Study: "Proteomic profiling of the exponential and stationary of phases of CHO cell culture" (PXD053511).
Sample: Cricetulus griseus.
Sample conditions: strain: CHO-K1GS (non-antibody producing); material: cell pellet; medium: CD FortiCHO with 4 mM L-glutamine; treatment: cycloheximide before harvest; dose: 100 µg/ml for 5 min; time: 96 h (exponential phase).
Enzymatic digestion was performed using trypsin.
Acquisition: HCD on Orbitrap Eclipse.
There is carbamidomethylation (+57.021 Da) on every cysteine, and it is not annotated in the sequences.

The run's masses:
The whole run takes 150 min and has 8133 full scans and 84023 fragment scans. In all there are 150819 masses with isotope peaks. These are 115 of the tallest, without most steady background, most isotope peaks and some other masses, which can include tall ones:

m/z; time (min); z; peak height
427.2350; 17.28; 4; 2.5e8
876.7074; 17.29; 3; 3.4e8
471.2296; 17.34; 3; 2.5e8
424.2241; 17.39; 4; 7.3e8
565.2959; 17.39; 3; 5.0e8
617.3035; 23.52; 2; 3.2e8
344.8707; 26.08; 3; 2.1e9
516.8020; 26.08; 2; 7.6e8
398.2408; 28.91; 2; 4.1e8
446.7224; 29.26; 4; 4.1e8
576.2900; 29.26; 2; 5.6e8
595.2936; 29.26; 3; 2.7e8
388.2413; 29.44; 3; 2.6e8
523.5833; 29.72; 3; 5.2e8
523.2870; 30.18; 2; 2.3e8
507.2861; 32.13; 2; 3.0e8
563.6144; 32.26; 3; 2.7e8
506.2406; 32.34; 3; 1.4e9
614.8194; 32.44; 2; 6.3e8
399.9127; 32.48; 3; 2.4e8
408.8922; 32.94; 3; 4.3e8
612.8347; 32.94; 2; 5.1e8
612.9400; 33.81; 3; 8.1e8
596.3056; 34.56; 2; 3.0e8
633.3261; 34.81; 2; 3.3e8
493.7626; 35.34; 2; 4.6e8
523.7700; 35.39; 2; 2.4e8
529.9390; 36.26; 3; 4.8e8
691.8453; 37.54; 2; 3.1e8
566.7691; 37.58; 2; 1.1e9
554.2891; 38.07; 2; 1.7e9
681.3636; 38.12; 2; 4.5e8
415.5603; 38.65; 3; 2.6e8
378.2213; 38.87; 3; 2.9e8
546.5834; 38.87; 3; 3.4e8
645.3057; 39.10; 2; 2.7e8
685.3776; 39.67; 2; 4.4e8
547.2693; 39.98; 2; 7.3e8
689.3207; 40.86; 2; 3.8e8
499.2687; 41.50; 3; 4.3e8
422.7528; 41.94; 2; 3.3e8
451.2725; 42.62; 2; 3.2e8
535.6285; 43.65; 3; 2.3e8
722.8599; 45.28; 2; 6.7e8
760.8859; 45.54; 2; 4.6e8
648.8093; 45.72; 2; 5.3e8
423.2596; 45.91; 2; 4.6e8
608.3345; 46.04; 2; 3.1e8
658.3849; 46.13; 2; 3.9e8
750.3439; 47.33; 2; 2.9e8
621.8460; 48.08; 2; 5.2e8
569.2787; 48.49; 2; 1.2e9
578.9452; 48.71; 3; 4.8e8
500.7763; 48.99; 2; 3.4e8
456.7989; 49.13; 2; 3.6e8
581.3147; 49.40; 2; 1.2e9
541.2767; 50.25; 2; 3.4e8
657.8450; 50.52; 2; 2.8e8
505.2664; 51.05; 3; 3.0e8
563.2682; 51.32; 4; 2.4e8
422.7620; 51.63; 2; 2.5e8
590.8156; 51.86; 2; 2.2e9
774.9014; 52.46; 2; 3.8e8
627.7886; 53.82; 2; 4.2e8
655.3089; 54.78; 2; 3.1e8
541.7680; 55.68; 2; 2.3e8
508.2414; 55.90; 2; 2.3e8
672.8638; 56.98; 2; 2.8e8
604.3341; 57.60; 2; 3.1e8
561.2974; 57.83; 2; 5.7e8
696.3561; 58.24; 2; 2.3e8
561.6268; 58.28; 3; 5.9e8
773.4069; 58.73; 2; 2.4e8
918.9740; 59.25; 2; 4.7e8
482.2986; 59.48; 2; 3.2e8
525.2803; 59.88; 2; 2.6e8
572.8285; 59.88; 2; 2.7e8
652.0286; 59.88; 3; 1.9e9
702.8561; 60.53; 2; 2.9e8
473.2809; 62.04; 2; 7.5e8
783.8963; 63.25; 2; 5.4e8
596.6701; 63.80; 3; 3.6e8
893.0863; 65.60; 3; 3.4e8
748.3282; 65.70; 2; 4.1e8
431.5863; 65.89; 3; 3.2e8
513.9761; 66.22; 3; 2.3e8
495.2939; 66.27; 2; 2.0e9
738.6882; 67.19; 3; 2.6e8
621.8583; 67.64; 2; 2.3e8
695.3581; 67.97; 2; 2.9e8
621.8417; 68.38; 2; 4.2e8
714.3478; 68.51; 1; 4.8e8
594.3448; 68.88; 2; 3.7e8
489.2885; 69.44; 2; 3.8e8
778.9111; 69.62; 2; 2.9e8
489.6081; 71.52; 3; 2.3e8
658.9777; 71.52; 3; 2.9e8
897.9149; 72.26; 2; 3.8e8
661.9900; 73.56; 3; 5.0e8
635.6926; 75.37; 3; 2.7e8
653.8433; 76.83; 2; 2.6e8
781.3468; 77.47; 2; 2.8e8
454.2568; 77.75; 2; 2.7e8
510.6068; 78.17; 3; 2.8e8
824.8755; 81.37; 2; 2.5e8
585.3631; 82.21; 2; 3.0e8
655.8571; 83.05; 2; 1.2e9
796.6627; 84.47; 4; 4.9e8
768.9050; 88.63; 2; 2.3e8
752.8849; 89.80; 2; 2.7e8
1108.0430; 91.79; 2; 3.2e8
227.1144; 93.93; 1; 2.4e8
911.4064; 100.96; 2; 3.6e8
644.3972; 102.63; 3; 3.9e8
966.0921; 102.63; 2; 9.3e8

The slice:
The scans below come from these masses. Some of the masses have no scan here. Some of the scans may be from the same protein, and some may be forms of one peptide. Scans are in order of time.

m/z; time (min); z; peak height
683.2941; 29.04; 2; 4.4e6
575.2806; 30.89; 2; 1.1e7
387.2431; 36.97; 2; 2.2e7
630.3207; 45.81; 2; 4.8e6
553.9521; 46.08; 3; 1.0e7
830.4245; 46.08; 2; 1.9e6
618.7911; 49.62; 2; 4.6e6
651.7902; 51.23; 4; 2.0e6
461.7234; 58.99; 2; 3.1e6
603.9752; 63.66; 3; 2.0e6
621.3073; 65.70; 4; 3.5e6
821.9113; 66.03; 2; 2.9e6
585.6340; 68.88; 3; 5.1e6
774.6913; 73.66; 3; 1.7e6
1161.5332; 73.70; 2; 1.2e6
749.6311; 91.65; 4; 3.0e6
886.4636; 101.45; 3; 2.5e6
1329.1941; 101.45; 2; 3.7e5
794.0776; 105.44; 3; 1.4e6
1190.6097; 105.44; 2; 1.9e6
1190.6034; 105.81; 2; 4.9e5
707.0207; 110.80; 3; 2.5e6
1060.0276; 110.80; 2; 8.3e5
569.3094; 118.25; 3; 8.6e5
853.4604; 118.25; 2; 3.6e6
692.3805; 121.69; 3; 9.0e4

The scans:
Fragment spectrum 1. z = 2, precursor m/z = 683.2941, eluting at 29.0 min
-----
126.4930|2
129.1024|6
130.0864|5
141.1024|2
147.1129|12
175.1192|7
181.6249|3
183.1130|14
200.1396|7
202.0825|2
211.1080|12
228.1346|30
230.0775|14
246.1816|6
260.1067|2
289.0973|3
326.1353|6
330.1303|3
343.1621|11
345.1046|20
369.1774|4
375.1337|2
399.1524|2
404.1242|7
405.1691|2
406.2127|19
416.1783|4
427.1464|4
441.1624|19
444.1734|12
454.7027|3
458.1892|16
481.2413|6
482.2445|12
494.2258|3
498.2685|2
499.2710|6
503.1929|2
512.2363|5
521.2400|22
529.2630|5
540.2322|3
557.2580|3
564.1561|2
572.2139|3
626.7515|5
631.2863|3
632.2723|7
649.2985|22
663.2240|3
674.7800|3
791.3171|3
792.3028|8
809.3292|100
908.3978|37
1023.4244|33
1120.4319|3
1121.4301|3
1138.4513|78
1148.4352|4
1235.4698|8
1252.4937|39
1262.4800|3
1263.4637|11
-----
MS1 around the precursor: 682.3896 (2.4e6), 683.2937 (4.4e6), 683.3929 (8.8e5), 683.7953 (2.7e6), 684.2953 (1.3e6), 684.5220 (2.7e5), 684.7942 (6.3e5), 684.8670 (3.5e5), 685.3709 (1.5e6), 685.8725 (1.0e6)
Peak identities:
mz,ion
129.1024,y1-H2O
130.0864,y1-NH3
147.1129,y1
200.1396,a2
202.0825,ND-CO internal
211.1080,b2-NH3
228.1346,b2
230.0775,ND internal
246.1816,y2
260.1067,VC internal
289.0973,CQ internal
326.1353,b3-NH3
330.1303,DDV internal
343.1621,b3
345.1046,NDD internal
375.1337,DVC internal
404.1242,CQD internal
405.1691,y6++
406.2127,y3
441.1624,b4-NH3
444.1734,NDDV internal
454.7027,y7++
458.1892,b4
503.1929,DVCQ internal
521.2400,y4
529.2630,a5
540.2322,b5-NH3
557.2580,b5
564.1561,CQDC internal
626.7515,y10++
631.2863,y5-H2O
632.2723,y5-NH3
649.2985,y5
674.7800,precursor-NH3++
791.3171,y6-H2O
792.3028,y6-NH3
809.3292,y6
908.3978,y7
1023.4244,y8
1120.4319,y9-H2O
1121.4301,y9-NH3
1138.4513,y9
1235.4698,y10-NH3
1252.4937,y10
Candidates, best first:
  INDDVCQDCVK: 99%

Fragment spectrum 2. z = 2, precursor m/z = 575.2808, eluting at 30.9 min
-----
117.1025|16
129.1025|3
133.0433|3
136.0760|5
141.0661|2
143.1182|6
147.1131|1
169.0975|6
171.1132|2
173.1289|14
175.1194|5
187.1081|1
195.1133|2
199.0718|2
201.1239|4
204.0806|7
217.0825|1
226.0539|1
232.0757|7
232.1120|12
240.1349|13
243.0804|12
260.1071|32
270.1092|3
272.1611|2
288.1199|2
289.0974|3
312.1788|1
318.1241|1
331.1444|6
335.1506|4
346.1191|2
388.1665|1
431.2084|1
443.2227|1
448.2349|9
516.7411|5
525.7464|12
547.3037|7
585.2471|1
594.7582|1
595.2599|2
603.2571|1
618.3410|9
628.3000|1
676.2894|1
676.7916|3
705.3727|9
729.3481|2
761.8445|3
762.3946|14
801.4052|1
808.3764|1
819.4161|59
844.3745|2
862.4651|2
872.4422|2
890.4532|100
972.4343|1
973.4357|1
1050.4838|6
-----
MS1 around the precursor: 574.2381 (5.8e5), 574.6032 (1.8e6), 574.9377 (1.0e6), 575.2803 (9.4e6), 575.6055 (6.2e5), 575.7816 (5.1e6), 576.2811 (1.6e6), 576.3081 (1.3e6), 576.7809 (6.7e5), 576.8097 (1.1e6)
Peak identities:
mz,ion
133.0433,immonium C(cam)
143.1182,AV-CO internal
171.1132,AV internal
175.1194,y1
204.0806,CA-CO internal
232.0757,CA internal
232.1120,a2
260.1071,b2
289.0974,CAG internal
318.1241,y2-NH3
331.1444,b3
335.1506,y2
346.1191,CAGG internal
388.1665,b4
431.2084,y3-NH3
448.2349,y3
516.7411,y10-H2O++
525.7464,y10++
547.3037,y4
585.2471,b7-H2O
603.2571,b7
618.3410,y5
705.3727,y6
762.3946,y7
801.4052,y8-H2O
819.4161,y8
872.4422,y9-H2O
890.4532,y9
1050.4838,y10
Candidates, best first:
  VCAGGSAVLCR: 99%
Probable co-eluting peptide: TVAVYSEQDTGQMHR (3+), giving b2 201.1239, b3 272.1611, y2 312.1788, y3 443.2227, y5 628.3000, y6 729.3481, y7 844.3745, y8 972.4343

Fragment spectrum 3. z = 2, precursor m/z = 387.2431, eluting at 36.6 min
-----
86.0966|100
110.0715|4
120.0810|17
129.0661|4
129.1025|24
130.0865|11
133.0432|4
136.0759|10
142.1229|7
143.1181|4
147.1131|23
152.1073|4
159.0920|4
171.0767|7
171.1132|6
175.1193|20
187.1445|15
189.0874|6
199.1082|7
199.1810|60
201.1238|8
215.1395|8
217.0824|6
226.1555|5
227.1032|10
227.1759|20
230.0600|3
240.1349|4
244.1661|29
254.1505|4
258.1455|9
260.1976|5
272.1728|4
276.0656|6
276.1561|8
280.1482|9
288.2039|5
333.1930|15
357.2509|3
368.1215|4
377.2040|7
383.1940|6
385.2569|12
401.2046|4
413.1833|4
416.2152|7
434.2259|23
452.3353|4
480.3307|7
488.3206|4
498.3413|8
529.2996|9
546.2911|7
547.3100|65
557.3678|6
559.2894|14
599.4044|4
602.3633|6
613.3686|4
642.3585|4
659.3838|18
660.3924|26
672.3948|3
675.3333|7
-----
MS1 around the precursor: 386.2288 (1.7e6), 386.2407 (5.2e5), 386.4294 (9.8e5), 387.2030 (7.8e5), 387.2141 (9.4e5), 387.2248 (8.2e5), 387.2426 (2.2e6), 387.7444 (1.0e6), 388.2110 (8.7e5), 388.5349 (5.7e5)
Peak identities:
mz,ion
86.0966,immonium L/I
129.1025,y1-H2O
130.0865,y1-NH3
143.1181,LG-CO internal
147.1131,y1
171.1132,LG internal
199.1810,a2
227.1759,b2
258.1455,y2-H2O
276.1561,y2
377.2040,y3
401.2046,LGTE internal
416.2152,y4-H2O
434.2259,y4
529.2996,y5-H2O
547.3100,y5
660.3924,y6
Candidates, best first:
  LLLGTEK: 99%

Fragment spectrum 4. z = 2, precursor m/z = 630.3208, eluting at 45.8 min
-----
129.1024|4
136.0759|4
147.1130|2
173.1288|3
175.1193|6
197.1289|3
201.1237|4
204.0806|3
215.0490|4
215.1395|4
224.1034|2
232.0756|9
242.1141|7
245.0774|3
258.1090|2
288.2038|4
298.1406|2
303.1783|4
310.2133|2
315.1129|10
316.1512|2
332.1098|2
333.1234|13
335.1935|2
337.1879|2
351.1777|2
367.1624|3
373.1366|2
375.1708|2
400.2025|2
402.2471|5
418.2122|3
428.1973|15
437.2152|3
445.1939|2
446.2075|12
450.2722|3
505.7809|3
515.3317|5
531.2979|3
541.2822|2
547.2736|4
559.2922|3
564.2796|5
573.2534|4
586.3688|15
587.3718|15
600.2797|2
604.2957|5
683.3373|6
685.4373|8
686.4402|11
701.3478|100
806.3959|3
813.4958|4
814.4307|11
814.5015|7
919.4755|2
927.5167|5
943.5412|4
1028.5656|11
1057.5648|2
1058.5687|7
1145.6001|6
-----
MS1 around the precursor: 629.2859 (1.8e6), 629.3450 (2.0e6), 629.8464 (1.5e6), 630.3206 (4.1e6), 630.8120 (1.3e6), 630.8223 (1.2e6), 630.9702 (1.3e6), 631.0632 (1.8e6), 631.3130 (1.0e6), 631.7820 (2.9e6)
Peak identities:
mz,ion
129.1024,y1-H2O
147.1130,y1
197.1289,TL-H2O internal
204.0806,a2
215.1395,TL internal
232.0756,b2
315.1129,b3-H2O
333.1234,b3
335.1935,y3
351.1777,y7++
367.1624,PGPD internal
375.1708,CTL internal
418.2122,a4
428.1973,b4-H2O
446.2075,b4
505.7809,y10-H2O++
531.2979,a5
541.2822,b5-H2O
547.2736,y5
559.2922,b5
604.2957,y6
683.3373,y7-H2O
701.3478,y7
814.4307,y8
927.5167,y9
1028.5656,y10
Candidates, best first:
  ACTLIPGPDSTK: 99%
Probable co-eluting peptide: LSDEQVALVQR (2+), giving y1 175.1193, b2 201.1237, y2 303.1783, b3 316.1512, y3 402.2471, b4 445.1939, y4 515.3317, b5 573.2534, y5 586.3688, y6 685.4373, y7 813.4958, y9 1057.5648

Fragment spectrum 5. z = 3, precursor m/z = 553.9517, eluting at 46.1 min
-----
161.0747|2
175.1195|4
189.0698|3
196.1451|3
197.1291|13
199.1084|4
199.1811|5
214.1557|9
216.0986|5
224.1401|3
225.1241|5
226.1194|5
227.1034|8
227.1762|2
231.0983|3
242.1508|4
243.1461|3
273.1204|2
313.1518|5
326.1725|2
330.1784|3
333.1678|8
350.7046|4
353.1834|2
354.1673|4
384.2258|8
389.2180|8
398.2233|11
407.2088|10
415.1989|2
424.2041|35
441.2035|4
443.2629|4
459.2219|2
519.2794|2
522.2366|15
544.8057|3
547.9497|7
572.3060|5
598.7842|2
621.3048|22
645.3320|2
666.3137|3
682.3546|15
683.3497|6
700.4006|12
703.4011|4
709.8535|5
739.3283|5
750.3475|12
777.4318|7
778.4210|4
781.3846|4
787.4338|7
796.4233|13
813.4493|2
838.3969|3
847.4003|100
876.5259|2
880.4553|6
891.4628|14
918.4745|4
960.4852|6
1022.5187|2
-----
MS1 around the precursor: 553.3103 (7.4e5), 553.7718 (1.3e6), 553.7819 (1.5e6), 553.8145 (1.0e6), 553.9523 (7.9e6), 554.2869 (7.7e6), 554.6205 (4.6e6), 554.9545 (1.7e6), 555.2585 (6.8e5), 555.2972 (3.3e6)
Peak identities:
mz,ion
175.1195,y1
199.1084,PE-CO internal
214.1557,a2
224.1401,b2-H2O
225.1241,b2-NH3
227.1034,PE internal
242.1508,b2
243.1461,NK internal
326.1725,PEV internal
330.1784,SNK internal
353.1834,b3-H2O
354.1673,b3-NH3
398.2233,b7-H2O++
407.2088,y3
415.1989,y7-H2O++
424.2041,y7++
441.2035,b4-NH3
443.2629,SNKI internal
459.2219,ESNK internal
522.2366,y4
547.9497,precursor-H2O+++
621.3048,y5
645.3320,y11++
682.3546,b6-H2O
709.8535,y12++
750.3475,y6
796.4233,b7-NH3
813.4493,b7
847.4003,y7
960.4852,y8
1022.5187,b9-NH3
Candidates, best first:
  QLESNKIPEVDMTR: 99%
Probable co-eluting peptide: SQGMALSLGDK (2+), giving b2 216.0986, b3 273.1204, y5 519.2794, y7 703.4011, y9 891.4628

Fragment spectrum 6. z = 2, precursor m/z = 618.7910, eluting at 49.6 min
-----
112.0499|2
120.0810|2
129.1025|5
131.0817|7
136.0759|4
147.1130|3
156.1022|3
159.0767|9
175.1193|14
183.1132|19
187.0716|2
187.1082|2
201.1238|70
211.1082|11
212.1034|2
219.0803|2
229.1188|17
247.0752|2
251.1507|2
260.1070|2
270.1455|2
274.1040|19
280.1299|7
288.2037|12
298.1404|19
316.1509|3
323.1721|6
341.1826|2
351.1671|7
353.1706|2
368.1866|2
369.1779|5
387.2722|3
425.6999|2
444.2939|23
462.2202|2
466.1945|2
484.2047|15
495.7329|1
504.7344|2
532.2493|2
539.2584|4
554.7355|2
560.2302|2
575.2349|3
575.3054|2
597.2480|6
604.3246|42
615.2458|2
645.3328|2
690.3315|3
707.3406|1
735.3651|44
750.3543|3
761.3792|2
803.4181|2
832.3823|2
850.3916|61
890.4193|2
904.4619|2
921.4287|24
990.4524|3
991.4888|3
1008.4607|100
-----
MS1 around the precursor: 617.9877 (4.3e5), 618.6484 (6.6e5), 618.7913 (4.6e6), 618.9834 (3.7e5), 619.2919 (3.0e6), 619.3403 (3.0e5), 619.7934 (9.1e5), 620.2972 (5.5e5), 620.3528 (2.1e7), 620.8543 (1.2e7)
Peak identities:
mz,ion
131.0817,SA-CO internal
159.0767,SA internal
175.1193,y1
187.0716,AD internal
187.1082,VS internal
201.1238,a2
211.1082,b2-H2O
219.0803,DM-CO internal
229.1188,b2
247.0752,DM internal
274.1040,SAD internal
288.2037,y2
298.1404,b3-H2O
316.1509,b3
368.1866,y6++
369.1779,b4-H2O
387.2722,y3
425.6999,y7++
444.2939,y4
484.2047,b5-H2O
495.7329,y9-H2O++
504.7344,y9++
604.3246,y5
615.2458,b6-H2O
735.3651,y6
832.3823,y7-H2O
850.3916,y7
921.4287,y8
990.4524,y9-H2O
1008.4607,y9
Candidates, best first:
  EVSADMCGVIR: 99%

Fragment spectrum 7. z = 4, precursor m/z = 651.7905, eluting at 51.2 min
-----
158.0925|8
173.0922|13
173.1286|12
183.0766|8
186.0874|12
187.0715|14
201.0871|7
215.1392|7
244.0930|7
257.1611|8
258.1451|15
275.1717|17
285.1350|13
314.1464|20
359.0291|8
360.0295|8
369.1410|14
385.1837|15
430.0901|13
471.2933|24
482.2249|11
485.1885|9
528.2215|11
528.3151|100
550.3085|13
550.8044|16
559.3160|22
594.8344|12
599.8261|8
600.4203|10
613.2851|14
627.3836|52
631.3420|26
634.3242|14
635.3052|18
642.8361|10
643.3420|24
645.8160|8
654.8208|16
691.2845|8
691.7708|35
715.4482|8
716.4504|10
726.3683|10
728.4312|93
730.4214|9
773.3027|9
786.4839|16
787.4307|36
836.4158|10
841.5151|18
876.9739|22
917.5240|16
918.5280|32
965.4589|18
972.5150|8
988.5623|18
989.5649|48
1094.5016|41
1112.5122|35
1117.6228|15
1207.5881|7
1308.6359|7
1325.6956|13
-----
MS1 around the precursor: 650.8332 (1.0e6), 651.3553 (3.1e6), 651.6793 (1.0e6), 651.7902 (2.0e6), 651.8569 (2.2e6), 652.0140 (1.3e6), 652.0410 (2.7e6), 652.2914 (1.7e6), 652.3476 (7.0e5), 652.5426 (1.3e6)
Peak identities:
mz,ion
257.1611,y2-H2O
258.1451,y2-NH3
275.1717,y2
285.1350,b2
528.2215,b5
631.3420,y5
691.2845,b6
691.7708,b12++
773.3027,b13++
787.4307,y7
972.5150,y9
Candidates, best first:
  HFGADYKDMDSDYSGQGVDQLQK: 90%
Probable co-eluting peptide: NAQAMADALLKR (2+), giving b2 186.0874, b3 314.1464, b4 385.1837, y5 600.4203, y6 715.4482, y7 786.4839, y8 917.5240, y9 988.5623

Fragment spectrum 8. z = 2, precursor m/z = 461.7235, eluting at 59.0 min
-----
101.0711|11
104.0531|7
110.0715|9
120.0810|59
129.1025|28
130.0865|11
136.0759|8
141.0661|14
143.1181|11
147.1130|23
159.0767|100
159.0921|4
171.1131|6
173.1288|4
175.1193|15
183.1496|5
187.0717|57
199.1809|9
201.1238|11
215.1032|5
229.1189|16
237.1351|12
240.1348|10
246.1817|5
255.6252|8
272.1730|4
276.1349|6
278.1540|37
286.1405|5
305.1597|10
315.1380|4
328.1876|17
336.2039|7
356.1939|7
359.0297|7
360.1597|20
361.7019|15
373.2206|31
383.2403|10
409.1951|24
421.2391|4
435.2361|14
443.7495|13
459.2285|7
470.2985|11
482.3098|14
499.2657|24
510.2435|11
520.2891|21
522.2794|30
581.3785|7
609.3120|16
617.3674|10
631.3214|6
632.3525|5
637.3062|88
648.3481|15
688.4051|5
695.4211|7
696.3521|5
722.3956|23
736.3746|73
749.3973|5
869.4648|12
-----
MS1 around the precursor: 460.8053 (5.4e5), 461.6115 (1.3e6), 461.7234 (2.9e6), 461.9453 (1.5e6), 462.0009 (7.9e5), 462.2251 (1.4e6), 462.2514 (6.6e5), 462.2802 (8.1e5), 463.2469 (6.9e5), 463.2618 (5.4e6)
Peak identities:
mz,ion
104.0531,immonium M
129.1025,y1-H2O
130.0865,y1-NH3
143.1181,AV-CO internal
147.1130,y1
159.0767,a2
171.1131,AV internal
187.0717,b2
201.1238,DL-CO internal
215.1032,VD internal
229.1189,DL internal
278.1540,y2
286.1405,b3
328.1876,VDL internal
360.1597,DLM internal
409.1951,y3
459.2285,VDLM internal
522.2794,y4
637.3062,y5
736.3746,y6
Candidates, best first:
  DAVDLMMK: 99%
Probable co-eluting peptide: TRHDVLFQVTQFPTR (4+), giving y1 175.1193, y3 373.2206, b4 510.2435, y4 520.2891, b5 609.3120, y5 648.3481, b6 722.3956, y6 749.3973, b7 869.4648

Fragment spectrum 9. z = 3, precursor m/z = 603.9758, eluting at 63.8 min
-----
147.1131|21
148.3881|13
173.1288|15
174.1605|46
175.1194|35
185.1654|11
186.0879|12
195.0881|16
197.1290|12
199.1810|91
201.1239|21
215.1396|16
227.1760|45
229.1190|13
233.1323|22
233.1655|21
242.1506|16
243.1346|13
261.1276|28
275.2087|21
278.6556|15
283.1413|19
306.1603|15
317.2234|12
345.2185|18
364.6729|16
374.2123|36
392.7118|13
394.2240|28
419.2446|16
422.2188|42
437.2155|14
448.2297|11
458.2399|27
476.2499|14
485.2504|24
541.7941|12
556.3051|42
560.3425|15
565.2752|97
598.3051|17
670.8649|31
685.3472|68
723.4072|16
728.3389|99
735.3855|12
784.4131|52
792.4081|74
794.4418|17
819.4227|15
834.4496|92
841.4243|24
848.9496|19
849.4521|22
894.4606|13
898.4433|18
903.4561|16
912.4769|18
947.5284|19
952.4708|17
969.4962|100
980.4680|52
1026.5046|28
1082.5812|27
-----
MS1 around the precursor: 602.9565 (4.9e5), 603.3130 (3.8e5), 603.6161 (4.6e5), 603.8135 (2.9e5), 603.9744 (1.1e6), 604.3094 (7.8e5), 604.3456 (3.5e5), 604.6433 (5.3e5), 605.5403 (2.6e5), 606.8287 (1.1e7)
Peak identities:
mz,ion
175.1194,y1
186.0879,GQ internal
195.0881,b2
201.1239,VE-CO internal
215.1396,EL-CO internal
229.1190,VE internal
242.1506,LQ internal
243.1346,EL internal
278.6556,y4++
283.1413,b5++
306.1603,y2
364.6729,b6++
392.7118,y6++
419.2446,y3
437.2155,b4
448.2297,y7-NH3++
476.2499,y8-H2O++
485.2504,y8++
541.7941,y9++
556.3051,y4
565.2752,b5
598.3051,precursor-NH3+++
685.3472,y5
728.3389,b6
735.3855,y12-NH3++
784.4131,y6
841.4243,b7
894.4606,y7-H2O
898.4433,b8
912.4769,y7
952.4708,y8-NH3
969.4962,y8
1026.5046,b9
1082.5812,y9
Candidates, best first:
  HGELQYLGQVEHIMR: 99%

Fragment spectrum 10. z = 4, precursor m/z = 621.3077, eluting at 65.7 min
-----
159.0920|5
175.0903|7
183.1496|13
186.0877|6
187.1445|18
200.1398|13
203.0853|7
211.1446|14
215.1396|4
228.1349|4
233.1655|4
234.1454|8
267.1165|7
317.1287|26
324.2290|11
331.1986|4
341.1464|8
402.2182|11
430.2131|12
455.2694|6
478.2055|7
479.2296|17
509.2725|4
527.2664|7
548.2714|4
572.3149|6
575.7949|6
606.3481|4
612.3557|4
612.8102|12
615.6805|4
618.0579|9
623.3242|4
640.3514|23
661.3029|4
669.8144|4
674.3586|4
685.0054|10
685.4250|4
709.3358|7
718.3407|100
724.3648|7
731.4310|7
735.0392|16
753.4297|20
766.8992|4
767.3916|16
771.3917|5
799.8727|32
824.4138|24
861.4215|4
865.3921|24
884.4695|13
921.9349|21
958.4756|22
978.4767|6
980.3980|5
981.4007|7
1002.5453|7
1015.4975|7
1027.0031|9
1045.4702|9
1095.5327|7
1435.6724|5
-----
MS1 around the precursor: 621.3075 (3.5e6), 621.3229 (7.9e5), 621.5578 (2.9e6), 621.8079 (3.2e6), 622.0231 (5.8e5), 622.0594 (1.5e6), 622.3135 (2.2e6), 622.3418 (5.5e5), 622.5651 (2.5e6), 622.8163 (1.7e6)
Peak identities:
mz,ion
175.0903,a2
183.1496,IP-CO internal
186.0877,AN internal
200.1398,NI-CO internal
203.0853,b2
211.1446,IP internal
228.1349,NI internal
234.1454,y2
317.1287,b3
324.2290,IPL internal
341.1464,PQD internal
402.2182,a4
430.2131,b4
455.2694,PLLM internal
478.2055,PQDH internal
479.2296,y12+++
509.2725,y4
527.2664,b5
548.2714,y9++
612.3557,a6
623.3242,b6-NH3
640.3514,b6
661.3029,y11-NH3++
669.8144,y11++
685.0054,y17+++
709.3358,y12-H2O++
718.3407,y12++
724.3648,y6
753.4297,b7
799.8727,y13++
861.4215,y7
865.3921,y14++
884.4695,b8
921.9349,y15++
958.4756,y8
978.4767,y16++
1027.0031,y17++
1095.5327,y9
1435.6724,y12
Candidates, best first:
  MANIPLLMYPQDHPHSQFQSK: 99%

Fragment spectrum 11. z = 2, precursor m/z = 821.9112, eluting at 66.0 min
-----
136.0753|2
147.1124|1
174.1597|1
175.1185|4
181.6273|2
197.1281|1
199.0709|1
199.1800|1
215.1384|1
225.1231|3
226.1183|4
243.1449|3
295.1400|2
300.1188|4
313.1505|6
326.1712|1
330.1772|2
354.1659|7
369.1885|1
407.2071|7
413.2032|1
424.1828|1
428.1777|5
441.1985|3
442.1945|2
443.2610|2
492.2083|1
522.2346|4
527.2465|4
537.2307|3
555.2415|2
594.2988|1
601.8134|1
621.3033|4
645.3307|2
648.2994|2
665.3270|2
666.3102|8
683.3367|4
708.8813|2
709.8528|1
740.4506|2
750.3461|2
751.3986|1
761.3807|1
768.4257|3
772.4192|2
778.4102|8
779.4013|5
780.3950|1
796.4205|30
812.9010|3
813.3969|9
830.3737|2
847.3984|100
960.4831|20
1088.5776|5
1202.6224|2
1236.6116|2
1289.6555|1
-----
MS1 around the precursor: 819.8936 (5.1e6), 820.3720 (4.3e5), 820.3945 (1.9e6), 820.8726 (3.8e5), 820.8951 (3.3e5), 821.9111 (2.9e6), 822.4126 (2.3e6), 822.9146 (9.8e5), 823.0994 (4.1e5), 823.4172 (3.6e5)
Relative to scan 5, the neutral mass is about 17.03 Da lighter. Recurring here: that scan's y3, y4, y5, y6, y7, y8, y11++ and y12++. Shifted by that mass: scan 5's b2 to 225.1231, b7 to 796.4205.
Peak identities:
mz,ion
175.1185,y1
197.1281,a2
225.1231,b2
243.1449,NK internal
326.1712,a3
330.1772,SNK internal
354.1659,b3
407.2071,y3
413.2032,a4
441.1985,b4
443.2610,SNKI internal
522.2346,y4
527.2465,a5
537.2307,b5-H2O
555.2415,b5
601.8134,y10++
621.3033,y5
645.3307,y11++
665.3270,b6-H2O
666.3102,b6-NH3
683.3367,b6
709.8528,y12++
750.3461,y6
768.4257,a7
778.4102,b7-H2O
779.4013,b7-NH3
796.4205,b7
812.9010,precursor-H2O++
813.3969,precursor-NH3++
830.3737,y7-NH3
847.3984,y7
960.4831,y8
1088.5776,y9
1202.6224,y10
1236.6116,b11
1289.6555,y11
Candidates, best first:
  (pyro)-QLESNKIPEVDMTR: 99%

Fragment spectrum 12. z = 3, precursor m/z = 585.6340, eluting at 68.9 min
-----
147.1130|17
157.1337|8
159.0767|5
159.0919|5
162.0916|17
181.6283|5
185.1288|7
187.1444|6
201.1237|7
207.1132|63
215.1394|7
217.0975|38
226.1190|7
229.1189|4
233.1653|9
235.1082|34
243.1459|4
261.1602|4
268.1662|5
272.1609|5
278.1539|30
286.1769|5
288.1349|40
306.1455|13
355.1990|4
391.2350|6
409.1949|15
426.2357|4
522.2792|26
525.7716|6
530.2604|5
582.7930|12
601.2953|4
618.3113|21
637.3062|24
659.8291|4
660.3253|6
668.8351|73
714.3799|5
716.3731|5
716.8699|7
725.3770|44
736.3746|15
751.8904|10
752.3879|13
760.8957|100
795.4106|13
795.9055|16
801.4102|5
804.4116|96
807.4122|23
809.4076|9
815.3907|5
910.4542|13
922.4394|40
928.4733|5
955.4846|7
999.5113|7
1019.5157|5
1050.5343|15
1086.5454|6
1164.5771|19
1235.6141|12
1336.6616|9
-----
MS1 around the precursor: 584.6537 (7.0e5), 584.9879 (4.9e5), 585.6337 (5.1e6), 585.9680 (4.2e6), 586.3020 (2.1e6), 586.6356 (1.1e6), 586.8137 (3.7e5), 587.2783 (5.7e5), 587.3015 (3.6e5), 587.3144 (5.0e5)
Relative to scan 8, the neutral mass is about 832.45 Da heavier. Recurring here: that scan's y1, y2, y3, y4, y5 and y6. Shifted by that mass: scan 8's b2 to 1019.5157 (b10 here).
Peak identities:
mz,ion
147.1130,y1
157.1337,AL-CO internal
159.0767,SA internal
185.1288,AL internal
187.1444,LT-CO internal
201.1237,DL-CO internal
207.1132,a2
215.1394,LT internal
217.0975,b2-H2O
229.1189,DL internal
235.1082,b2
243.1459,NK internal
268.1662,ALT-H2O internal
272.1609,SAL internal
278.1539,y2
286.1769,ALT internal
288.1349,b3-H2O
306.1455,b3
409.1949,y3
522.2792,y4
525.7716,y9++
582.7930,y10++
618.3113,y11++
637.3062,y5
659.8291,y12-H2O++
660.3253,y12-NH3++
668.8351,y12++
716.3731,y13-H2O++
716.8699,y13-NH3++
725.3770,y13++
736.3746,y6
751.8904,y14-H2O++
752.3879,y14-NH3++
760.8957,y14++
795.4106,y15-H2O++
795.9055,y15-NH3++
804.4116,y15++
807.4122,y7
922.4394,y8
1019.5157,b10
1050.5343,y9
1164.5771,y10
1235.6141,y11
1336.6616,y12
Candidates, best first:
  FSALTANKDAVDLMMK: 99%

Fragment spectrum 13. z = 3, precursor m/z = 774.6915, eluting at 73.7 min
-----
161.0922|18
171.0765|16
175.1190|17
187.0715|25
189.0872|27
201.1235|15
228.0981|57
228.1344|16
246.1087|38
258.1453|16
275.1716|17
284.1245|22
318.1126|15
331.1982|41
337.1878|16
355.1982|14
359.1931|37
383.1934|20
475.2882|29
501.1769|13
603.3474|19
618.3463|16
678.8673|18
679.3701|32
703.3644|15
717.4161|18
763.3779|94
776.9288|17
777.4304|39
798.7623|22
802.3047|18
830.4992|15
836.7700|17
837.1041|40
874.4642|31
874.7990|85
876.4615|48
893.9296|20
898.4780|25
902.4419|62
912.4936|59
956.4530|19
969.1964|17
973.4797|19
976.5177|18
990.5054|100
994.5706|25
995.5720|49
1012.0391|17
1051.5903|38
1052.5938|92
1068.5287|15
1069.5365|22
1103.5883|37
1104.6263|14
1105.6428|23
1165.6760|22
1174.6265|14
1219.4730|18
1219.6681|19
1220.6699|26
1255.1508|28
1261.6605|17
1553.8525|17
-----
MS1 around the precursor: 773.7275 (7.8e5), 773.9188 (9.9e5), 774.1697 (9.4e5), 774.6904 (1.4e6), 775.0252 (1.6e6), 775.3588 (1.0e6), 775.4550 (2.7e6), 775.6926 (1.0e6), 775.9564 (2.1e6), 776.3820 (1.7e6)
Peak identities:
mz,ion
187.0715,b2
258.1453,y2-NH3
275.1716,y2
284.1245,PGE internal
318.1126,b3
383.1934,PGEV internal
475.2882,y4
501.1769,b5-H2O
603.3474,y5
763.3779,y6
802.3047,b8
876.4615,y7
893.9296,y16-NH3++
902.4419,y16++
973.4797,y8-NH3
990.5054,y8
1103.5883,y9
1174.6265,y10
1219.4730,b12
1261.6605,y11
Candidates, best first:
  GEMSNPGEVCSALNLCQSLQK: 99%

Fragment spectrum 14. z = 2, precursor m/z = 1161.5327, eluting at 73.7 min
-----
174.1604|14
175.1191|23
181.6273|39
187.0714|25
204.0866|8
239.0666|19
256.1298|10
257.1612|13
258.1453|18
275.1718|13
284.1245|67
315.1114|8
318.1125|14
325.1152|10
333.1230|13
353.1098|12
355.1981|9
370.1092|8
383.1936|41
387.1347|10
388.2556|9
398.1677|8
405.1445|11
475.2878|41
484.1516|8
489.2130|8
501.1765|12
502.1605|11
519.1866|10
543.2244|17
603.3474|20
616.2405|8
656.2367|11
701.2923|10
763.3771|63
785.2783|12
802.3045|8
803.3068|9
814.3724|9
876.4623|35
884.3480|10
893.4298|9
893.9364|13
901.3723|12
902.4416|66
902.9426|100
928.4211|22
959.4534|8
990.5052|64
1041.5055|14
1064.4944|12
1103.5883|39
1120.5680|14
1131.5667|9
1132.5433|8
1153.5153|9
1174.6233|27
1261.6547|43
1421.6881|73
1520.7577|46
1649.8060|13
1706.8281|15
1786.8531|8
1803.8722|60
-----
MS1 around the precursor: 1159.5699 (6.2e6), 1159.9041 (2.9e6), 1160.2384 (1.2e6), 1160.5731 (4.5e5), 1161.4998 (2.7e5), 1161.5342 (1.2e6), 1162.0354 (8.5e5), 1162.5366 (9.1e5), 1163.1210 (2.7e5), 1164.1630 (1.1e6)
The same neutral mass as scan 13, in a different charge state and at about the same time. Recurring here: scan 13's y5, y6, y7, y8, y9, y10, y11 and y16++.
Peak identities:
mz,ion
187.0714,b2
257.1612,y2-H2O
258.1453,y2-NH3
275.1718,y2
284.1245,PGE internal
315.1114,MSN-H2O internal
318.1125,b3
333.1230,MSN internal
383.1936,PGEV internal
387.1347,b4-H2O
388.2556,y3
398.1677,NPGE internal
405.1445,b4
475.2878,y4
489.2130,LCQS internal
501.1765,b5-H2O
502.1605,b5-NH3
519.1866,b5
543.2244,PGEVC internal
603.3474,y5
616.2405,b6
656.2367,b7-NH3
763.3771,y6
785.2783,b8-NH3
802.3045,b8
876.4623,y7
884.3480,b9-NH3
893.4298,y16-H2O++
893.9364,y16-H2O++ M+1
901.3723,b9
902.4416,y16++
902.9426,y16++ M+1
959.4534,y17++
990.5052,y8
1103.5883,y9
1174.6233,y10
1261.6547,y11
1421.6881,y12
1520.7577,y13
1649.8060,y14
1706.8281,y15
1786.8531,y16-NH3
1803.8722,y16
Candidates, best first:
  GEMSNPGEVCSALNLCQSLQK: 99%

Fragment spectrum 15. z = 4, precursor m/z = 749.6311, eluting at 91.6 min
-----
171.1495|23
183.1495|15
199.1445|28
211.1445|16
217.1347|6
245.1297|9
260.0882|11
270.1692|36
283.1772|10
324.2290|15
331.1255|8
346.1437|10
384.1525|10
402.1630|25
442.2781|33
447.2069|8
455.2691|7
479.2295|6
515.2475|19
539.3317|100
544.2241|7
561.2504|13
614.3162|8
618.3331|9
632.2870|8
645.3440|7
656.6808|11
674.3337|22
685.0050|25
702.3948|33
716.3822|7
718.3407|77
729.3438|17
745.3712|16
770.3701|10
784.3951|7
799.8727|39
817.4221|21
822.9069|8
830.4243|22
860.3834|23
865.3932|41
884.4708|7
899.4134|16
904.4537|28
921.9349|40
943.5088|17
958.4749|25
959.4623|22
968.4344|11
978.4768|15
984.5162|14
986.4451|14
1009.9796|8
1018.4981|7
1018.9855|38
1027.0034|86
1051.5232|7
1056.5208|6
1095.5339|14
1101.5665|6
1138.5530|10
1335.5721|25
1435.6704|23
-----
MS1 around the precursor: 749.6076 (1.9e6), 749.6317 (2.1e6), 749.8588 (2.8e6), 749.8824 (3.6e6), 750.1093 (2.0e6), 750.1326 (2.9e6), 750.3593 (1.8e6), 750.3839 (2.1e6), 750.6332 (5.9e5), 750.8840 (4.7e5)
Against scan 10, the neutral mass is about 513.29 Da heavier. Shared peaks include that scan's y12++, y12+++, y13++, y14++, y15++, y16++, y17++ and y17+++. Moved by the same mass: that scan's b2 to 716.3822 (b7 here), b3 to 830.4243 (b8 here), b4 to 943.5088 (b9 here).
Peak identities:
mz,ion
171.1495,a2
183.1495,IP-CO internal
199.1445,b2
211.1445,IP internal
217.1347,PF-CO internal
245.1297,PF internal
324.2290,IPL internal
447.2069,APFM internal
455.2691,PLLM internal
479.2295,y12+++
561.2504,PFMAN internal
618.3331,PLLMY internal
645.3440,b6
674.3337,PFMANI internal
685.0050,y17+++
716.3822,b7
718.3407,y12++
745.3712,precursor-NH3++++
784.3951,y20+++
799.8727,y13++
830.4243,b8
865.3932,y14++
921.9349,y15++
943.5088,b9
958.4749,y8
978.4768,y16++
1018.4981,y17-NH3++
1027.0034,y17++
1095.5339,y9
1435.6704,y12
Candidates, best first:
  VVAPFMANIPLLMYPQDHPHSQFQSK: 90%
Probable co-eluting peptide: SGDAAIVDMVPGKPMCVESFSDYPPLGR (4+), giving b3 260.0882, b4 331.1255, b5 402.1630, y4 442.2781, b6 515.2475, y5 539.3317, b7 614.3162, y6 702.3948, b8 729.3438, y7 817.4221, b9 860.3834, y8 904.4537, y9 1051.5232, y10 1138.5530

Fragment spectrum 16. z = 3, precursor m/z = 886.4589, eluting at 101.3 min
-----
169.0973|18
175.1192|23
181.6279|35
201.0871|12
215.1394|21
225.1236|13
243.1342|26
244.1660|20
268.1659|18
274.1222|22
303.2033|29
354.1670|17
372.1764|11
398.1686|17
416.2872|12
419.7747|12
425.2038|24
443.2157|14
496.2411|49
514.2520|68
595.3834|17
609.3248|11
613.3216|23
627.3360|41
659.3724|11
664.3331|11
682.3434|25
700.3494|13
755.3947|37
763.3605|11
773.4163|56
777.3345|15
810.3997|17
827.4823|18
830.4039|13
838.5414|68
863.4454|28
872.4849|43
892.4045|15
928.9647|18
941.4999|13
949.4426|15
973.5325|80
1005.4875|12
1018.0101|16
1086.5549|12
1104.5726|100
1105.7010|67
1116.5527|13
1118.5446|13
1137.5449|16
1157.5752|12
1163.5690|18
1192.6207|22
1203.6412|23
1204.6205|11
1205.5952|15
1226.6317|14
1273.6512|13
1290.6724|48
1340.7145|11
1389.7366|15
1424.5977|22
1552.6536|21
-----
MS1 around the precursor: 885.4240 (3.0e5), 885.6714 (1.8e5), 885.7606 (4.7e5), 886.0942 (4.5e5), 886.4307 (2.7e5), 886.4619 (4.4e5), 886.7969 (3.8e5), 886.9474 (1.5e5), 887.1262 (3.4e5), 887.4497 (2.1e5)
Peak identities:
mz,ion
201.0871,EA internal
215.1394,a2
225.1236,b2-H2O
243.1342,b2
303.2033,y3
354.1670,b3-H2O
372.1764,b3
416.2872,y4
425.2038,b4-H2O
443.2157,b4
496.2411,b5-H2O
514.2520,b5
609.3248,b6-H2O
613.3216,PDTSLV internal
627.3360,b6
659.3724,y6
755.3947,b7
773.4163,y7
872.4849,y8
973.5325,y9
1086.5549,y10-H2O
1104.5726,y10
1137.5449,b11-H2O
1203.6412,y11
1273.6512,y12-NH3
1290.6724,y12
1389.7366,y13
Candidates, best first:
  ELEAAIQPDTSLVSVMTVNNEIGVK: 90%

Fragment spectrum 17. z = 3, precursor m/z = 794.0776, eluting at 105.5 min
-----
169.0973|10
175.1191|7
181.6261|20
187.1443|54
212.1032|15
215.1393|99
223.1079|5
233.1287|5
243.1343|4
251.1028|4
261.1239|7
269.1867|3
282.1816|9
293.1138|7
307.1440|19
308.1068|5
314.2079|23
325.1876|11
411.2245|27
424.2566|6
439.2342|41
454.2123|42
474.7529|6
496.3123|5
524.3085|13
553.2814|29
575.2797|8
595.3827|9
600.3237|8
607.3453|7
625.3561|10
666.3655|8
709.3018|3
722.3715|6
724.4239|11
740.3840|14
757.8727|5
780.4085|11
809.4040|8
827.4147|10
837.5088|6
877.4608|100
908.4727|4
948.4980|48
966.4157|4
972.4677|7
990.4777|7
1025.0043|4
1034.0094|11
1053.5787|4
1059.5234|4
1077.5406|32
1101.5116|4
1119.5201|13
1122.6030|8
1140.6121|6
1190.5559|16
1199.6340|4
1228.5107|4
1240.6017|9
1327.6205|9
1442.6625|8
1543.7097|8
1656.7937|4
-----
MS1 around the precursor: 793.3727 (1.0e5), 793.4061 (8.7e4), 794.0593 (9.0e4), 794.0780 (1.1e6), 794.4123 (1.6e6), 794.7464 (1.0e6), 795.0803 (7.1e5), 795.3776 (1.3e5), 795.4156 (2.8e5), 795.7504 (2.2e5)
Peak identities:
mz,ion
169.0973,PA internal
187.1443,a2
212.1032,PN internal
215.1393,b2
223.1079,SY-CO internal
243.1343,LE internal
251.1028,SY internal
282.1816,PAL internal
293.1138,YE internal
307.1440,y2
308.1068,FC internal
314.2079,b3
325.1876,PNI internal
411.2245,PALE internal
424.2566,PNIV internal
439.2342,y7++
454.2123,y3
474.7529,y8++
524.3085,PALEL internal
553.2814,y4
595.3827,b6
625.3561,PALELT internal
666.3655,y5
724.4239,b7
780.4085,y6
837.5088,b8
877.4608,y7
948.4980,y8
1025.0043,y18-H2O++
1034.0094,y18++
1053.5787,b10
1059.5234,y9-H2O
1077.5406,y9
1122.6030,b11-H2O
1140.6121,b11
1240.6017,y10
1442.6625,y12
1543.7097,y13
1656.7937,y14
Candidates, best first:
  TLVPALELTDSYEAPNIVFCK: 99%

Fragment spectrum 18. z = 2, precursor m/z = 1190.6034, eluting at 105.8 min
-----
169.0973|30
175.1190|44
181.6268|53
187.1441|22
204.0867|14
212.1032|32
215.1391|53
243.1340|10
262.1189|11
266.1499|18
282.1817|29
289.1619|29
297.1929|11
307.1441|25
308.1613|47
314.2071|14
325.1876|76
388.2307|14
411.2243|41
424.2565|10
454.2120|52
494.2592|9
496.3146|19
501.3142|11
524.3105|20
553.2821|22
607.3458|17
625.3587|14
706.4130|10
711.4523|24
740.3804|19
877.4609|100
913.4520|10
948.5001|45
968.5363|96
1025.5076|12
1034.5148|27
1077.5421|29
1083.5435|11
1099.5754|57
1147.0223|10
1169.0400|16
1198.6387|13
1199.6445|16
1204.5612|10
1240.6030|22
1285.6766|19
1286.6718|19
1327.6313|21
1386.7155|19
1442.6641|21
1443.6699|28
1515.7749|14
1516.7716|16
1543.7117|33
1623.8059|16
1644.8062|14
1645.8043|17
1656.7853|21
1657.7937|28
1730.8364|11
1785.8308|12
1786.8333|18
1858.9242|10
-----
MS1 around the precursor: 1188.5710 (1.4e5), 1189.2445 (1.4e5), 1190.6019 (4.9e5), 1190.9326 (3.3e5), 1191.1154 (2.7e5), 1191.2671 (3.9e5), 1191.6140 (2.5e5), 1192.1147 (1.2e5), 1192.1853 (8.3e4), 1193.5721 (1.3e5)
The same neutral mass as scan 17, at another charge and at about the same time. Shared peaks include that scan's y4, y7, y8, y9, y10, y12, y13 and y14.
Peak identities:
mz,ion
187.1441,a2
215.1391,b2
282.1817,PAL internal
307.1441,y2
314.2071,b3
325.1876,PNI internal
411.2243,PALE internal
424.2565,PNIV internal
454.2120,y3
524.3105,PALEL internal
553.2821,y4
625.3587,PALELT internal
706.4130,b7-H2O
877.4609,y7
948.5001,y8
1077.5421,y9
1083.5435,y19++
1240.6030,y10
1285.6766,b12-H2O
1286.6718,b12-H2O M+1
1327.6313,y11
1442.6641,y12
1443.6699,y12 M+1
1543.7117,y13
1656.7853,y14
1657.7937,y14 M+1
1785.8308,y15
1786.8333,y15 M+1
Candidates, best first:
  TLVPALELTDSYEAPNIVFCK: 90%

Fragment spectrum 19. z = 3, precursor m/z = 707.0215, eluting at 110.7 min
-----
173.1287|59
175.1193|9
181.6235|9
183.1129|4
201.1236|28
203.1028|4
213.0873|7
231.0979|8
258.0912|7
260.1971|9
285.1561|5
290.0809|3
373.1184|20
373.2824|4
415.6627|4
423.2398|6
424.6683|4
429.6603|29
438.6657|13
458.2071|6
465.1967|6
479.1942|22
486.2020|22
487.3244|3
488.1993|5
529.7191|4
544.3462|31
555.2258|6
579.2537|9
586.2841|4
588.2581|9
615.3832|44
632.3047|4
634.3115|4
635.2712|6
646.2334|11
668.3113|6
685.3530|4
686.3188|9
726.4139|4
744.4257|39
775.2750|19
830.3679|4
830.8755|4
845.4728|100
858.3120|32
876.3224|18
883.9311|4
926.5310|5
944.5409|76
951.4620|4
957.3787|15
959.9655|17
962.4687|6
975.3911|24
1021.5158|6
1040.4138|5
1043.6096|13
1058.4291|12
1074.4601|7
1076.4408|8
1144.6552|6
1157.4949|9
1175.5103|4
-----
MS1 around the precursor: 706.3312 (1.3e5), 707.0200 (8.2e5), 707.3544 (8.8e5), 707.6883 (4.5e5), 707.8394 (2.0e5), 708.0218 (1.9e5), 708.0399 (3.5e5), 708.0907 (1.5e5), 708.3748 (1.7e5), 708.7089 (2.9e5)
Peak identities:
mz,ion
173.1287,a2
183.1129,b2-H2O
201.1236,b2
203.1028,ET-CO internal
213.0873,ET-H2O internal
231.0979,ET internal
258.0912,PC internal
260.1971,y2
285.1561,GNL internal
290.0809,CE internal
373.1184,PCD internal
373.2824,y3
423.2398,y8++
458.2071,b4
486.2020,LPCD internal
487.3244,y4
544.3462,y5
555.2258,b5-H2O
615.3832,y6
646.2334,PCDIC internal
668.3113,b6-H2O
686.3188,b6
726.4139,y7-H2O
744.4257,y7
775.2750,PCDICE internal
845.4728,y8
926.5310,y9-H2O
944.5409,y9
951.4620,y17-NH3++
957.3787,b8-H2O
959.9655,y17++
975.3911,b8
1043.6096,y10
1058.4291,b9-H2O
1076.4408,b9
1144.6552,y11
1157.4949,b10-H2O
1175.5103,b10
Candidates, best first:
  SLPCDICETVVTEAGNLLK: 99%

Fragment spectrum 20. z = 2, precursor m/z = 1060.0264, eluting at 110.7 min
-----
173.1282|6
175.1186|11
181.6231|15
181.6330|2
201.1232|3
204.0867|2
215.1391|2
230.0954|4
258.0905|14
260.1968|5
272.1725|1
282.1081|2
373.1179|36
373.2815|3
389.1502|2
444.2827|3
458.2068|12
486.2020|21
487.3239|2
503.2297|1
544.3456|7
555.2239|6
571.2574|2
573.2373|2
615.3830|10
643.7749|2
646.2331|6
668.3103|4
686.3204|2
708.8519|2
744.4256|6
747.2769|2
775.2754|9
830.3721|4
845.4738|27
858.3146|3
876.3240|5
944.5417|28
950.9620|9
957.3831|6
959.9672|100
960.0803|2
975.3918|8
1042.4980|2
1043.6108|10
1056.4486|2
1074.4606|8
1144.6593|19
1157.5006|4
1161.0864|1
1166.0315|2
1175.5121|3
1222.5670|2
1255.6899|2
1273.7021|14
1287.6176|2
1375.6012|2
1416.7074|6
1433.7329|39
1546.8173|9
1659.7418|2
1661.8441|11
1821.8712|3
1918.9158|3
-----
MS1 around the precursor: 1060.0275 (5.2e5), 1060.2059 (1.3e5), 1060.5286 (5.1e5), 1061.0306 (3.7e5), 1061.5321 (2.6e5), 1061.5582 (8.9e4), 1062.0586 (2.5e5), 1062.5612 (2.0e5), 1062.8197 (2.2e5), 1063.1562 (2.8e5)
Same neutral mass as scan 19, in a different charge state and at about the same time. Recurring here: scan 19's y5, y6, y7, y8, y9, y10, y11 and y17++.
Peak identities:
mz,ion
173.1282,a2
201.1232,b2
230.0954,PC-CO internal
258.0905,PC internal
260.1968,y2
373.1179,PCD internal
373.2815,y3
389.1502,CDI internal
458.2068,b4
486.2020,LPCD internal
487.3239,y4
544.3456,y5
555.2239,b5-H2O
573.2373,b5
615.3830,y6
646.2331,PCDIC internal
668.3103,b6-H2O
686.3204,b6
708.8519,y13-NH3++
744.4256,y7
775.2754,PCDICE internal
845.4738,y8
944.5417,y9
950.9620,y17-H2O++
957.3831,b8-H2O
959.9672,y17++
975.3918,b8
1043.6108,y10
1144.6593,y11
1157.5006,b10-H2O
1175.5121,b10
1255.6899,y12-H2O
1273.7021,y12
1416.7074,y13-NH3
1433.7329,y13
1546.8173,y14
1661.8441,y15
1821.8712,y16
1918.9158,y17
Candidates, best first:
  SLPCDICETVVTEAGNLLK: 99%

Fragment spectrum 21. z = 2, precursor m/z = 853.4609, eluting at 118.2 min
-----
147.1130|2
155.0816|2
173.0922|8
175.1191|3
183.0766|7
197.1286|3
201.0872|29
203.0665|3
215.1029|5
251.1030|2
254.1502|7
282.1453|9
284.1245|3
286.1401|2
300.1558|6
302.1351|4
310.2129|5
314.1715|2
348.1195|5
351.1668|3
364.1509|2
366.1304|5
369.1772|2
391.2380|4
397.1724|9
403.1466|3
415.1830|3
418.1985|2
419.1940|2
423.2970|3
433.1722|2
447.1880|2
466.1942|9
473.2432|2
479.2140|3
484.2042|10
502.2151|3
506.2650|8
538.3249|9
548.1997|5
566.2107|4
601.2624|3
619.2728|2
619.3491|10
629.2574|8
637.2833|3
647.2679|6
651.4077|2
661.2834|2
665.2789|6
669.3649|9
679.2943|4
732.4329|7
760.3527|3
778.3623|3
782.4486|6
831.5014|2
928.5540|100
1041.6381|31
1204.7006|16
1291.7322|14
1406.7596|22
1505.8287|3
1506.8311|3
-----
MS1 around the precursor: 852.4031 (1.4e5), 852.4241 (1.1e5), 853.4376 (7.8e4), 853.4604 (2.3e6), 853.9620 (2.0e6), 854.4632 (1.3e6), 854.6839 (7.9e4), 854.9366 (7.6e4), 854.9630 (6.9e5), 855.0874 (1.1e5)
Peak identities:
mz,ion
147.1130,y1
173.0922,a2
183.0766,b2-H2O
197.1286,PV internal
201.0872,b2
203.0665,DS internal
215.1029,VD internal
251.1030,SY internal
282.1453,b3-H2O
284.1245,VDS-H2O internal
286.1401,AVD internal
300.1558,b3
302.1351,VDS internal
310.2129,LPV internal
348.1195,DSY-H2O internal
366.1304,DSY internal
391.2380,y3
397.1724,b4-H2O
415.1830,b4
423.2970,LPVI internal
473.2432,ILDM internal
479.2140,DSYL internal
484.2042,b5-H2O
502.2151,b5
506.2650,y4
538.3249,PVILD internal
619.3491,y5
637.2833,a6
647.2679,b6-H2O
665.2789,b6
669.3649,PVILDM internal
732.4329,y6
760.3527,b7-H2O
778.3623,b7
831.5014,y7
928.5540,y8
1041.6381,y9
1204.7006,y10
1291.7322,y11
1406.7596,y12
1505.8287,y13
1506.8311,y13 M+1
Candidates, best first:
  EAVDSYLPVILDMIK: 99%

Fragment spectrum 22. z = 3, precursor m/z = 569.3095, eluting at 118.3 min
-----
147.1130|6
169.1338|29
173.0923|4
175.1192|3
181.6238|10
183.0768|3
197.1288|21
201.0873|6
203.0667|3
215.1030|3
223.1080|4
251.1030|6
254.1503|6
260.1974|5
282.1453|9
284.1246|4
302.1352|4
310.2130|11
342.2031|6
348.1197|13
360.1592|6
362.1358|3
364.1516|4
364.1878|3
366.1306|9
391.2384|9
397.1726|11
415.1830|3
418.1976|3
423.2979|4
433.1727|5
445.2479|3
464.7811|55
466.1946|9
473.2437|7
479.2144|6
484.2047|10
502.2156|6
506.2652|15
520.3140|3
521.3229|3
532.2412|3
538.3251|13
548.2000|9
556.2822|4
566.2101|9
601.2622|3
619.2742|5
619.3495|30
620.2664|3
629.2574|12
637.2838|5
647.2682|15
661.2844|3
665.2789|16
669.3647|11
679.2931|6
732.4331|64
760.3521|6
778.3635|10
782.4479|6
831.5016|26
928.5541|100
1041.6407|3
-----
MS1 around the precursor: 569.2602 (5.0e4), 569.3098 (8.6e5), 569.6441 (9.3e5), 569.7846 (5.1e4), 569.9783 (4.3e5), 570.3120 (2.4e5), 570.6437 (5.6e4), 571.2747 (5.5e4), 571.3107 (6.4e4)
The same neutral mass as scan 21, at another charge and at about the same time. Recurring here: that scan's y1, y3, y4, y5, y6, y7, y8 and y9.
Peak identities:
mz,ion
147.1130,y1
169.1338,PV-CO internal
173.0923,a2
183.0768,b2-H2O
197.1288,PV internal
201.0873,b2
203.0667,DS internal
215.1030,VD internal
223.1080,SY-CO internal
251.1030,SY internal
260.1974,y2
282.1453,b3-H2O
284.1246,VDS-H2O internal
302.1352,VDS internal
310.2130,LPV internal
342.2031,ILD internal
348.1197,DSY-H2O internal
360.1592,LDM internal
364.1878,SYL internal
366.1306,DSY internal
391.2384,y3
397.1726,b4-H2O
415.1830,b4
423.2979,LPVI internal
464.7811,y8++
473.2437,ILDM internal
479.2144,DSYL internal
484.2047,b5-H2O
502.2156,b5
506.2652,y4
521.3229,y9++
538.3251,PVILD internal
619.3495,y5
637.2838,a6
647.2682,b6-H2O
665.2789,b6
669.3647,PVILDM internal
732.4331,y6
760.3521,b7-H2O
778.3635,b7
831.5016,y7
928.5541,y8
1041.6407,y9
Candidates, best first:
  EAVDSYLPVILDMIK: 99%

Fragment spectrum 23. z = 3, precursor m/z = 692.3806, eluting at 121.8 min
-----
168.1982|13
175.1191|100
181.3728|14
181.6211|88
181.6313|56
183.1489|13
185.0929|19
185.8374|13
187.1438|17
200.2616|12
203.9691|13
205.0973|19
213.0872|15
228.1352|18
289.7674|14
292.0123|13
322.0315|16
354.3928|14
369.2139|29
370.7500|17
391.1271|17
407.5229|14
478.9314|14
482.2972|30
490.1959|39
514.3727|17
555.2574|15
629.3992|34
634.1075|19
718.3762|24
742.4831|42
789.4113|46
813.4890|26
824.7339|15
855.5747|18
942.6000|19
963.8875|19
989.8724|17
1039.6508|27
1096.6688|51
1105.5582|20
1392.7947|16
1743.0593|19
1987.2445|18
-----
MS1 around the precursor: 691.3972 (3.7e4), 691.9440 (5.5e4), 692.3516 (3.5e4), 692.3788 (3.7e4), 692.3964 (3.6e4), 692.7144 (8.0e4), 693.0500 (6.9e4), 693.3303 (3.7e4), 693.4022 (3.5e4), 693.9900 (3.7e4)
Peak identities:
mz,ion
175.1191,y1
391.1271,b3
490.1959,b4
514.3727,y4
629.3992,y5
742.4831,y6
855.5747,y7
942.6000,y8
1039.6508,y9
1096.6688,y10
Candidates, best first:
  CTEVIQTFGPSLLDILLR: 99%

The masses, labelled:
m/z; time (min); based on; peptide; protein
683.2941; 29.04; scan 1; INDDVCQDCVK; Psap
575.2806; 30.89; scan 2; VCAGGSAVLCR; Psap
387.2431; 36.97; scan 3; LLLGTEK; Psap
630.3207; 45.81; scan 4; ACTLIPGPDSTK; Psap
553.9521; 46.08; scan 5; QLESNKIPEVDMTR; Psap
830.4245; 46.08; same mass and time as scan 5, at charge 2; QLESNKIPEVDMTR; Psap
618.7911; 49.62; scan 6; EVSADMCGVIR; Psap
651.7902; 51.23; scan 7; HFGADYKDMDSDYSGQGVDQLQK; Thymidylate synthase (A0A061ICZ5)
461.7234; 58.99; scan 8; DAVDLMMK; Psap
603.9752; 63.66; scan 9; HGELQYLGQVEHIMR; Thymidylate synthase (A0A061ICZ5)
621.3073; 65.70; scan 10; MANIPLLMYPQDHPHSQFQSK; Psap
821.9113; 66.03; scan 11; (pyro)-QLESNKIPEVDMTR; Psap
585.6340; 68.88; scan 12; FSALTANKDAVDLMMK; Psap
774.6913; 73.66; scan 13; GEMSNPGEVCSALNLCQSLQK; Psap
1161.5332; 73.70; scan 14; GEMSNPGEVCSALNLCQSLQK; Psap
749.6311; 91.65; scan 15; VVAPFMANIPLLMYPQDHPHSQFQSK; Psap
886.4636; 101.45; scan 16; ELEAAIQPDTSLVSVMTVNNEIGVK; Nfs1
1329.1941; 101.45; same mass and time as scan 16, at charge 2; ELEAAIQPDTSLVSVMTVNNEIGVK; Nfs1
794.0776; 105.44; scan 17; TLVPALELTDSYEAPNIVFCK; Psap
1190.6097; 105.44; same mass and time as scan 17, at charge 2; TLVPALELTDSYEAPNIVFCK; Psap
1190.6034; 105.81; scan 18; TLVPALELTDSYEAPNIVFCK; Psap
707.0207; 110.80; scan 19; SLPCDICETVVTEAGNLLK; Psap
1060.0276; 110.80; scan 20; SLPCDICETVVTEAGNLLK; Psap
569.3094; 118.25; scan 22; EAVDSYLPVILDMIK; Psap
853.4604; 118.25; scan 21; EAVDSYLPVILDMIK; Psap
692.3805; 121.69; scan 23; CTEVIQTFGPSLLDILLR; Psap

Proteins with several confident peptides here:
- Scans 1, 2, 3, 4, 5, 6, 8, 10, 11, 12, 13, 14, 15, 17, 18, 19, 20, 21, 22 and 23: 15 peptides of Prosaposin (Psap, A0A9J7J6G5). These scans cover residues 24-34, 60-78, 108-143, 153-203, 284-304, 313-328, 333-373 and 494-500 of its 530 residues.
- Scans 7 and 9: 2 peptides of Thymidylate synthase (H671_2g7347, A0A061ICZ5). These scans cover residues 22-36 and 164-186 of its 336 residues.